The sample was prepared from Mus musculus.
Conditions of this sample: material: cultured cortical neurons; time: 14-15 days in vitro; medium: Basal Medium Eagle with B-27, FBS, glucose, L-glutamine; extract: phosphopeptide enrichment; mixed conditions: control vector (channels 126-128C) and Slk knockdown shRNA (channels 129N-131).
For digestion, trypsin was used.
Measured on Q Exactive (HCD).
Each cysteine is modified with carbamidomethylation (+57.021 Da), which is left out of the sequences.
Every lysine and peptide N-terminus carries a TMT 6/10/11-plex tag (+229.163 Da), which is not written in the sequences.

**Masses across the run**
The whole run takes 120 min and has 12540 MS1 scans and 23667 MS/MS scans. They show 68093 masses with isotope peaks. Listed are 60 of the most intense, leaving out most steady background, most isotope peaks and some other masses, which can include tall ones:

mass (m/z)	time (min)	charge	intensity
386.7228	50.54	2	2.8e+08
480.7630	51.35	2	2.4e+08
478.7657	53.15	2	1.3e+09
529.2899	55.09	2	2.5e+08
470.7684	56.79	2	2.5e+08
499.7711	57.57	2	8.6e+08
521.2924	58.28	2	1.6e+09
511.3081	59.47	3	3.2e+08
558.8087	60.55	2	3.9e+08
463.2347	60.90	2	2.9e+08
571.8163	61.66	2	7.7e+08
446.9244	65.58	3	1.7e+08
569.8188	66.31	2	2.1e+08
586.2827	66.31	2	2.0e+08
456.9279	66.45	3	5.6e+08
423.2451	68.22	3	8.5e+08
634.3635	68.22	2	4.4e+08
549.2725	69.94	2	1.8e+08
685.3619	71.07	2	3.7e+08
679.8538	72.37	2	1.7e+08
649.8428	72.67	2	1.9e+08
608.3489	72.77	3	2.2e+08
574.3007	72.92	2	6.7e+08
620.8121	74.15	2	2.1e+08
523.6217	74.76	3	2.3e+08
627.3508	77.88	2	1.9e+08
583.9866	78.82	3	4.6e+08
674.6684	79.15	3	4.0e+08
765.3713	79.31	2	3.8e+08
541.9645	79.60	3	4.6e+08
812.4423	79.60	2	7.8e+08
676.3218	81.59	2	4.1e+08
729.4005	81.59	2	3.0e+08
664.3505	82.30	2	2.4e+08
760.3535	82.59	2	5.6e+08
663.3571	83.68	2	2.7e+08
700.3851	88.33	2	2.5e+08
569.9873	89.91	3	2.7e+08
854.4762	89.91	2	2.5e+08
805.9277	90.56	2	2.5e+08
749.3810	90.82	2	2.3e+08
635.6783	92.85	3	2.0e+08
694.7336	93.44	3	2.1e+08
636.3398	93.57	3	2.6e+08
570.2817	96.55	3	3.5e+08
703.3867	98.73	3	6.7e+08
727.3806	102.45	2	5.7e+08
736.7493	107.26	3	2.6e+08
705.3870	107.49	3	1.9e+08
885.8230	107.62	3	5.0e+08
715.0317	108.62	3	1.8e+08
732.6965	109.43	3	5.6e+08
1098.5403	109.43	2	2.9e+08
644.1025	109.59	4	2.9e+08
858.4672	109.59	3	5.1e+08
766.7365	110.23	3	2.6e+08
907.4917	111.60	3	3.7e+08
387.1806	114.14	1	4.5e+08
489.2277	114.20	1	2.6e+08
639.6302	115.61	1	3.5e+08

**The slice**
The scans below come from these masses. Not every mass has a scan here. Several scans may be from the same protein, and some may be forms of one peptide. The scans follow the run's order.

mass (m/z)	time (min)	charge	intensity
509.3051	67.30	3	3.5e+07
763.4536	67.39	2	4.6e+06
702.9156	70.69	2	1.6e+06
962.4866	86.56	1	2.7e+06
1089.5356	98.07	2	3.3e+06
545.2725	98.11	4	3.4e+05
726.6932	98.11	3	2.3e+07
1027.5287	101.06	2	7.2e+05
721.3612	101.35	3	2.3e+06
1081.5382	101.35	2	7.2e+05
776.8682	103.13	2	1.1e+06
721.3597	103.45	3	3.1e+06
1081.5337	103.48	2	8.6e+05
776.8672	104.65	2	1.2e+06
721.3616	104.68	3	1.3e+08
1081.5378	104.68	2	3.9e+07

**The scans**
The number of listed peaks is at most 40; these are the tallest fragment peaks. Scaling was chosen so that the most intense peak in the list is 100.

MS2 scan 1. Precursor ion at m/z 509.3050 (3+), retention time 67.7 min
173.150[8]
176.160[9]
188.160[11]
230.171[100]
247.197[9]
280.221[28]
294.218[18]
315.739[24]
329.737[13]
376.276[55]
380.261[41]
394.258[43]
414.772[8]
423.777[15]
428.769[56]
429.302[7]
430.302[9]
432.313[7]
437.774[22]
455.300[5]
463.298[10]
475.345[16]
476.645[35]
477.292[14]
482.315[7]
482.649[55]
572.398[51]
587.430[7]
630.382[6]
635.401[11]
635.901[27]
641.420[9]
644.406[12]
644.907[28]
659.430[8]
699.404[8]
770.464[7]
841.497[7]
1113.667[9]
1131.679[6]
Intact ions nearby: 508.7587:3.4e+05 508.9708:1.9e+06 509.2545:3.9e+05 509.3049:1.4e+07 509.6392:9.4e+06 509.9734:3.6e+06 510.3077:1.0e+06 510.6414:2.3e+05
Annotated peaks: 230.171 tag ion, 294.218 b1^2+, 329.737 b2^2+, 376.276 y1, 394.258 b3^2+, 428.769 b4-H3PO4^2+, 475.345 y2, 476.645 precursor-H3PO4^3+, 477.292 b5-H3PO4^2+, 572.398 y3, 587.430 b1, 641.420 y4-H3PO4, 770.464 y5-H3PO4, 841.497 y6-H3PO4
Sequences that fit:
  KAES[Phospho]PVK: confident, 99%

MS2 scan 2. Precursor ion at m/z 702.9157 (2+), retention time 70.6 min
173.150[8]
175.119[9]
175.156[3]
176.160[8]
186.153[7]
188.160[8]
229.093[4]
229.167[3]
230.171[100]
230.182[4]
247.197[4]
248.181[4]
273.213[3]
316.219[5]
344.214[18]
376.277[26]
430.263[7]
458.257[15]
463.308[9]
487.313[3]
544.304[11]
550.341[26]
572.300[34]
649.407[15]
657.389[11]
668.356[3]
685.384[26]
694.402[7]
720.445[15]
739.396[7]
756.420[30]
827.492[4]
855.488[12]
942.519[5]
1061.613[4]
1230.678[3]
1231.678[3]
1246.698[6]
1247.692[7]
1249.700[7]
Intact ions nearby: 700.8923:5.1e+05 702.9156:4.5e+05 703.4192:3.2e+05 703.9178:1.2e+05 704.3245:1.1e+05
Annotated peaks: 229.093 internal NN, 230.171 tag ion, 316.219 a1, 344.214 b1, 376.277 y1, 430.263 a2, 458.257 b2, 463.308 y2, 544.304 a3, 550.341 y3, 572.300 b3, 649.407 y4, 657.389 a4, 668.356 b4-NH3, 685.384 b4, 694.402 precursor-NH3^2+, 720.445 y5, 739.396 b5-NH3, 756.420 b5, 827.492 a6, 855.488 b6, 942.519 b7, 1061.613 y8
Sequences that fit:
  NNNLAVSSK: confident, 99%

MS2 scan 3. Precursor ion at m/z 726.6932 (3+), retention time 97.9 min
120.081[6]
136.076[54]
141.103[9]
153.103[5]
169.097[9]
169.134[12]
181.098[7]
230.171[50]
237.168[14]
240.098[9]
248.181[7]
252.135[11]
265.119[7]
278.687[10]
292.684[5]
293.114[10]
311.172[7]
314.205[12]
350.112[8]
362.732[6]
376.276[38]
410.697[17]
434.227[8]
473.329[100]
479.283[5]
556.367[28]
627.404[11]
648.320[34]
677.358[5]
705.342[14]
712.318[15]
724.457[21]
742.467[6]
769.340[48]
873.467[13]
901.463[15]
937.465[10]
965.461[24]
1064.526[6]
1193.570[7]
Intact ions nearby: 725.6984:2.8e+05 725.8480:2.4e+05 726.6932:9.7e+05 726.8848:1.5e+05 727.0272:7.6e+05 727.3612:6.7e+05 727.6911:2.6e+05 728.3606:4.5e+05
Annotated peaks: 136.076 imm. Y, 141.103 internal PA-CO, 169.097 internal PA, 230.171 tag ion, 237.168 y2^2+, 265.119 internal YE-CO, 278.687 y3-H3PO4^2+, 293.114 internal YE, 314.205 y4-H3PO4^2+, 350.112 internal PAT[Phospho], 362.732 y5-H3PO4^2+, 376.276 y1, 434.227 b2, 473.329 y2, 556.367 y3-H3PO4, 627.404 y4-H3PO4, 648.320 b4-CH4SO, 705.342 b5-CH4SO, 712.318 b4, 724.457 y5-H3PO4, 769.340 b5, 901.463 b7-CH4SO, 937.465 a7, 965.461 b7, 1064.526 b8-CH4SO, 1193.570 b9-CH4SO
Sequences that fit:
  GM[Oxidation]YDGPVYEVPAT[Phospho]PK: confident, 99%

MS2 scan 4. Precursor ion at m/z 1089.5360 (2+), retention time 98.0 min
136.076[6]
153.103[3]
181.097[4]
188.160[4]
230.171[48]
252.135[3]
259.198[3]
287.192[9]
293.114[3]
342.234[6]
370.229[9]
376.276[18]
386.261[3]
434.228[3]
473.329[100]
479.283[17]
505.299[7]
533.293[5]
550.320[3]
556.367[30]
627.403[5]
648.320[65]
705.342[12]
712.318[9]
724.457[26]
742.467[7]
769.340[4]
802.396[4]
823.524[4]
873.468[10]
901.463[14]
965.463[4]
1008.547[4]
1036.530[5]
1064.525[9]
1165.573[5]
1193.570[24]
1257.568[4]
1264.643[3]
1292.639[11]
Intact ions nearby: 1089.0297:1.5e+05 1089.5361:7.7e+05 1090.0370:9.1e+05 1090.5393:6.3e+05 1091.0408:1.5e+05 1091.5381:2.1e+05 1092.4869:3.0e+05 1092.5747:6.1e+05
Same neutral mass as scan 3, in a different charge state and at about the same time. Shared peaks include that scan's b2, b4, b5, b7, y1 and y2.
Annotated peaks: 136.076 imm. Y, 230.171 tag ion, 259.198 a1, 287.192 b1, 293.114 internal YE, 370.229 b2-CH4SO, 376.276 y1, 434.228 b2, 473.329 y2, 533.293 b3-CH4SO, 556.367 y3-H3PO4, 627.403 y4-H3PO4, 648.320 b4-CH4SO, 705.342 b5-CH4SO, 712.318 b4, 724.457 y5-H3PO4, 769.340 b5, 802.396 b6-CH4SO, 823.524 y6-H3PO4, 901.463 b7-CH4SO, 965.463 b7, 1064.525 b8-CH4SO, 1193.570 b9-CH4SO, 1257.568 b9, 1292.639 b10-CH4SO
Sequences that fit:
  GM[Oxidation]YDGPVYEVPAT[Phospho]PK: confident, 99%

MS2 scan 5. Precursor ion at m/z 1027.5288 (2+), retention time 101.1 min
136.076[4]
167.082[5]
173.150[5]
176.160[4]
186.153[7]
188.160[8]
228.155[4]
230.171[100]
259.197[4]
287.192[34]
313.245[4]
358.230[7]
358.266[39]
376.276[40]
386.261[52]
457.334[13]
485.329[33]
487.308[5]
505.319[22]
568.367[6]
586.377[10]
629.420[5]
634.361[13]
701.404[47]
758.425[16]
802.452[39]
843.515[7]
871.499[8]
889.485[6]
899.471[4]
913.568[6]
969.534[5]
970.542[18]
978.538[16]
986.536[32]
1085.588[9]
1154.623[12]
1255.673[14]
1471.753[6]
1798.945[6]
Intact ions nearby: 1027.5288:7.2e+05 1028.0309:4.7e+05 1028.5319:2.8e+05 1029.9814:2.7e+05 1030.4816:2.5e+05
Annotated peaks: 230.171 tag ion, 259.197 a1, 287.192 b1, 358.266 a2, 376.276 y1, 386.261 b2, 457.334 a3, 485.329 b3, 487.308 y2-H2O, 505.319 y2, 568.367 b4-H3PO4, 634.361 y3, 802.452 y5, 889.485 y6, 970.542 y7-H2O, 978.538 precursor-H3PO4^2+, 1154.623 b10-H3PO4, 1255.673 y10-H2O, 1471.753 y12-H3PO4
Sequences that fit:
  GVVT[Phospho]N[Deamidated]GLDVSPAEEK: fairly confident, 85%
  something else: doubtful, 15%

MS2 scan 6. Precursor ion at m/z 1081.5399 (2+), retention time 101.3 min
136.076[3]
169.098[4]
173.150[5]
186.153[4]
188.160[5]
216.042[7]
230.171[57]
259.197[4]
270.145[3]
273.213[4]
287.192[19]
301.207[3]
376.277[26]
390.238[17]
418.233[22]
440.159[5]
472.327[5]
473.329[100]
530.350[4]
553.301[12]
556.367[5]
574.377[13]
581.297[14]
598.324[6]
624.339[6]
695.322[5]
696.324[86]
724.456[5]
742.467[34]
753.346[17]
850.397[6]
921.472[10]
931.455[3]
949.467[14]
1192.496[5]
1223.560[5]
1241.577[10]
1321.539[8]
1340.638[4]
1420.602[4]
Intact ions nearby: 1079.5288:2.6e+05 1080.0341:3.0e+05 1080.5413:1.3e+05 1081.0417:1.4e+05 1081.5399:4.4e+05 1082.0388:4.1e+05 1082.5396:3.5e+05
Relative to scan 4, this peptide measures about 15.99 Da lighter. Shared peaks include that scan's b1, y1 and y2. Shifted by that mass: scan 4's b2 to 418.233, b4 to 696.324, b5 to 753.346, b7 to 949.467.
Annotated peaks: 136.076 imm. Y, 169.098 internal PA, 216.042 imm. Y(ph), 230.171 tag ion, 259.197 a1, 270.145 internal PAT, 287.192 b1, 376.277 y1, 390.238 a2, 418.233 b2, 440.159 internal PVY[Phospho], 473.329 y2, 553.301 a3, 556.367 y3-H2O, 574.377 y3, 581.297 b3, 696.324 b4, 724.456 y5-H2O, 742.467 y5, 753.346 b5, 850.397 b6, 921.472 a7, 931.455 b7-H2O, 949.467 b7, 1192.496 b8, 1321.539 b9, 1420.602 b10
Sequences that fit:
  GMYDGPVY[Phospho]EVPATPK: confident, 99%

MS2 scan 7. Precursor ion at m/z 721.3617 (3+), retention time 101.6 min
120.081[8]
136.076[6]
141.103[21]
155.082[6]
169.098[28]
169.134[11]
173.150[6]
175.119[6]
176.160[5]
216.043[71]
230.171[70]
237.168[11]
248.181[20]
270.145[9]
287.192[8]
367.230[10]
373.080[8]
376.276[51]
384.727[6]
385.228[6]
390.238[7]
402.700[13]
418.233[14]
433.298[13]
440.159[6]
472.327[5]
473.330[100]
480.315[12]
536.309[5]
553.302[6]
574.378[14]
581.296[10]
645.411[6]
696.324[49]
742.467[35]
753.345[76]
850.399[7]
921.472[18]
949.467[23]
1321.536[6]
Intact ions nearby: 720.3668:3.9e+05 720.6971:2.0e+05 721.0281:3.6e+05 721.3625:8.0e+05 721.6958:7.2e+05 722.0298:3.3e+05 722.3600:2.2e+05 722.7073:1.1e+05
Same neutral mass as scan 6, at another charge and at about the same time. The peaks in common include scan 6's b5, b6, b7, b9, y1, y2, y3 and y5.
Annotated peaks: 136.076 imm. Y, 141.103 internal PA-CO, 155.082 internal GP, 169.098 internal PA, 216.043 imm. Y(ph), 230.171 tag ion, 237.168 y2^2+, 270.145 internal PAT, 287.192 b1, 373.080 internal Y[Phospho]E, 376.276 y1, 390.238 a2, 418.233 b2, 440.159 internal PVY[Phospho], 473.330 y2, 553.302 a3, 574.378 y3, 581.296 b3, 645.411 y4, 696.324 b4, 742.467 y5, 753.345 b5, 850.399 b6, 921.472 a7, 949.467 b7, 1321.536 b9
Sequences that fit:
  GMYDGPVY[Phospho]EVPATPK: confident, 99%

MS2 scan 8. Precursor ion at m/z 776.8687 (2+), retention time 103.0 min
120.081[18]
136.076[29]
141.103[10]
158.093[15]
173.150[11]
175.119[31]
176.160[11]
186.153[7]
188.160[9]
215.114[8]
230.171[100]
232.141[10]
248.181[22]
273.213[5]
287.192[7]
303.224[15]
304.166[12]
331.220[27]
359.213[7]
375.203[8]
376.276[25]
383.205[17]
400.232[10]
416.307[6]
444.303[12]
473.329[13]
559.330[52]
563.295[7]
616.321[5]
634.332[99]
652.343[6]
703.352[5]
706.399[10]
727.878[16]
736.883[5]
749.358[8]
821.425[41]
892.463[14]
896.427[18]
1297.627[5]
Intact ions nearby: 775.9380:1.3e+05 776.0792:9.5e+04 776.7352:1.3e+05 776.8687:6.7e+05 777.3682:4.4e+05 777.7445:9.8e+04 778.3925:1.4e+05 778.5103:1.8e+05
Annotated peaks: 120.081 imm. F, 136.076 imm. Y, 158.093 y1-NH3, 175.119 y1, 215.114 y2-NH3, 230.171 tag ion, 232.141 y2, 303.224 a1, 331.220 b1, 400.232 y4-H3PO4, 416.307 a2, 444.303 b2, 559.330 b3, 563.295 y5-H3PO4, 634.332 y6-H3PO4, 706.399 b4, 727.878 precursor-H3PO4^2+, 749.358 y7-H3PO4, 821.425 b5, 892.463 b6, 896.427 y8-H3PO4
Sequences that fit:
  TIDFDAYS[Phospho]VGR: confident, 99%

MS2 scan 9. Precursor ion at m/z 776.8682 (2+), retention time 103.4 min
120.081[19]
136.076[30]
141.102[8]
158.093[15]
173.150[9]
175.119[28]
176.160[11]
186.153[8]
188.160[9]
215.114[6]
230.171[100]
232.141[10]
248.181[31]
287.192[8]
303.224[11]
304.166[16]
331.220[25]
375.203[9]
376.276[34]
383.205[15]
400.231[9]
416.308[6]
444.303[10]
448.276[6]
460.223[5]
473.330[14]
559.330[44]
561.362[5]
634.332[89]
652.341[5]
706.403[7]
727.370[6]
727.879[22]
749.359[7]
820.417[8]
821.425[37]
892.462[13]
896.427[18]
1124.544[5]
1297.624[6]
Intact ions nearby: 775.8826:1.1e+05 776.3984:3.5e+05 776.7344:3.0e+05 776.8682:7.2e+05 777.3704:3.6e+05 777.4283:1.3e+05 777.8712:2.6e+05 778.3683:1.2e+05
Same precursor as scan 8 and at about the same time. Shared peaks include that scan's b1, b2, b3, b4, b5, b6, y1 and y2.
Annotated peaks: 120.081 imm. F, 136.076 imm. Y, 158.093 y1-NH3, 175.119 y1, 215.114 y2-NH3, 230.171 tag ion, 232.141 y2, 303.224 a1, 331.220 b1, 400.231 y4-H3PO4, 416.308 a2, 444.303 b2, 559.330 b3, 634.332 y6-H3PO4, 706.403 b4, 727.879 precursor-H3PO4^2+, 749.359 y7-H3PO4, 821.425 b5, 892.462 b6, 896.427 y8-H3PO4, 1124.544 b8-H3PO4
Sequences that fit:
  TIDFDAYS[Phospho]VGR: confident, 99%

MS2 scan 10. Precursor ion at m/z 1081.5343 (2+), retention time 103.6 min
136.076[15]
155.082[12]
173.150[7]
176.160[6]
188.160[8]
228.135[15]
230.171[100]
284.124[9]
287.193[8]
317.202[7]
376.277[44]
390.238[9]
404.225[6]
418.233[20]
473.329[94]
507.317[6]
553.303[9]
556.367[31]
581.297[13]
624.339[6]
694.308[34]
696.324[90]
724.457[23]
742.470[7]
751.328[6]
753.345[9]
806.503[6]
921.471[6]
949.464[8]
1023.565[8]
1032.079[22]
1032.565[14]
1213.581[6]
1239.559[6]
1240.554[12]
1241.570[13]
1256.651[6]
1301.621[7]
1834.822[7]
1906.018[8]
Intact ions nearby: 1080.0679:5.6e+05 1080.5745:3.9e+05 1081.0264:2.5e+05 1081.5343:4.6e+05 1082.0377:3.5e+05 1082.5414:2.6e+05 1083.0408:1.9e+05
The same neutral mass as scan 7, in a different charge state, but 2 min later. A modification may sit on another residue here, which would move the fragments between the two sites. Shared peaks include that scan's b1, b2, b3, b4, b5, b7, y1 and y2.
Annotated peaks: 136.076 imm. Y, 155.082 internal GP, 230.171 tag ion, 287.193 b1, 376.277 y1, 390.238 a2, 418.233 b2, 473.329 y2, 553.303 a3, 556.367 y3-H3PO4, 581.297 b3, 696.324 b4, 724.457 y5-H3PO4, 753.345 b5, 921.471 a7, 949.464 b7, 1213.581 a9, 1241.570 b9
Sequences that fit:
  GMYDGPVYEVPAT[Phospho]PK: confident, 99%

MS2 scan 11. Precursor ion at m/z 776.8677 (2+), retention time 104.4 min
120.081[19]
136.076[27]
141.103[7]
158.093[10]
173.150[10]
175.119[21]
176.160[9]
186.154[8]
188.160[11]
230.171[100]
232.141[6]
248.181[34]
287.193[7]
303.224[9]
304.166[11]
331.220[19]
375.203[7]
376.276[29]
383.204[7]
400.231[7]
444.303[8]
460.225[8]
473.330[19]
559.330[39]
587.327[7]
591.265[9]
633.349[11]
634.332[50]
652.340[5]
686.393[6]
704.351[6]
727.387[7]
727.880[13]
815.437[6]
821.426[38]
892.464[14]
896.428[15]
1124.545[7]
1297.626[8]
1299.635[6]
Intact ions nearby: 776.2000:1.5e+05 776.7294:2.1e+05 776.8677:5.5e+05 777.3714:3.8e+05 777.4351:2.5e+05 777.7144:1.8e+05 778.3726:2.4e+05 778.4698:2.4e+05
Same precursor as scan 9. Shared peaks include scan 9's b1, b2, b3, b5, b6, y1 and y2.
Annotated peaks: 120.081 imm. F, 136.076 imm. Y, 158.093 y1-NH3, 175.119 y1, 230.171 tag ion, 232.141 y2, 303.224 a1, 331.220 b1, 400.231 y4-H3PO4, 444.303 b2, 559.330 b3, 634.332 y6-H3PO4, 727.880 precursor-H3PO4^2+, 821.426 b5, 892.464 b6, 896.428 y8-H3PO4, 1124.545 b8-H3PO4
Sequences that fit:
  TIDFDAYS[Phospho]VGR: confident, 99%

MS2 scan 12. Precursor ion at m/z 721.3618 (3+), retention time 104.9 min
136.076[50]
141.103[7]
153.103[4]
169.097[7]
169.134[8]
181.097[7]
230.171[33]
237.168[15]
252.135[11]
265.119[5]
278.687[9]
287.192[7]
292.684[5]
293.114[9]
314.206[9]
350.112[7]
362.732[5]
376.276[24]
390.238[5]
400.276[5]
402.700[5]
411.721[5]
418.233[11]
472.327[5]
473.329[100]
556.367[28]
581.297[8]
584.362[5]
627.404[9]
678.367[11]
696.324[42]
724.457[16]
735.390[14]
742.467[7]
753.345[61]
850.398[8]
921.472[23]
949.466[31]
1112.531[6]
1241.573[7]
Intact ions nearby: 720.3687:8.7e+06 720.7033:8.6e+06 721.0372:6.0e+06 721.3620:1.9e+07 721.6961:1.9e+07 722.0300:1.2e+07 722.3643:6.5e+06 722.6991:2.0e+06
Same precursor as scan 7, but 3 min later. A modification may sit on another residue here, which would move the fragments between the two sites. Shared peaks include that scan's b3, b4, b5, b6, b7, y1, y2 and y2^2+.
Annotated peaks: 136.076 imm. Y, 141.103 internal PA-CO, 169.097 internal PA, 230.171 tag ion, 237.168 y2^2+, 265.119 internal YE-CO, 278.687 y3-H3PO4^2+, 287.192 b1, 293.114 internal YE, 314.206 y4-H3PO4^2+, 350.112 internal PAT[Phospho], 362.732 y5-H3PO4^2+, 376.276 y1, 390.238 a2, 411.721 y5^2+, 418.233 b2, 473.329 y2, 556.367 y3-H3PO4, 581.297 b3, 627.404 y4-H3PO4, 696.324 b4, 724.457 y5-H3PO4, 753.345 b5, 850.398 b6, 921.472 a7, 949.466 b7, 1112.531 b8, 1241.573 b9
Sequences that fit:
  GMYDGPVYEVPAT[Phospho]PK: confident, 99%

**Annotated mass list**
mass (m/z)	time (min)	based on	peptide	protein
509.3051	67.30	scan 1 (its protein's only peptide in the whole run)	KAES[Phospho]PVK	Nefm (rests on one peptide)
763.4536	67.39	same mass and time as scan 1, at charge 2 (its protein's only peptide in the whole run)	KAES[Phospho]PVK	Nefm (rests on one peptide)
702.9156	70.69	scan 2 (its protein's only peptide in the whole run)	NNNLAVSSK	Atp6v1c1 (rests on one peptide)
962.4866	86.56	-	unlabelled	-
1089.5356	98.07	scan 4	GM[Oxidation]YDGPVYEVPAT[Phospho]PK	Crmp1
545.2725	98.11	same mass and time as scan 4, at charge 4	GM[Oxidation]YDGPVYEVPAT[Phospho]PK	Crmp1
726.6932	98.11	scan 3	GM[Oxidation]YDGPVYEVPAT[Phospho]PK	Crmp1
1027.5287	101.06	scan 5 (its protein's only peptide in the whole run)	GVVT[Phospho]N[Deamidated]GLDVSPAEEK	Nefm (rests on one peptide)
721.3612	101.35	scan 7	GMYDGPVY[Phospho]EVPATPK	Crmp1
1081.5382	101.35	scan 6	GMYDGPVY[Phospho]EVPATPK	Crmp1
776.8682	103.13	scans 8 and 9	TIDFDAYS[Phospho]VGR	Crmp1
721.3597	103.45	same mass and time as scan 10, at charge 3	GMYDGPVYEVPAT[Phospho]PK	Crmp1
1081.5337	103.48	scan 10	GMYDGPVYEVPAT[Phospho]PK	Crmp1
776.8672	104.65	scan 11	TIDFDAYS[Phospho]VGR	Crmp1
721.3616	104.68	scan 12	GMYDGPVYEVPAT[Phospho]PK	Crmp1
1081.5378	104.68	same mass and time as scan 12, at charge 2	GMYDGPVYEVPAT[Phospho]PK	Crmp1

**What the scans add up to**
- Scans 1 and 5: 2 peptides of Neurofilament medium polypeptide (Nefm, P08553). These scans cover residues 666-672 and 760-774 of its 848 residues.
- Scans 3, 4, 6, 7, 8, 9, 10, 11 and 12: 2 peptides of Dihydropyrimidinase-related protein 1 (Crmp1, Q6P1J1). These scans cover residues 47-57 and 611-625 of its 686 residues.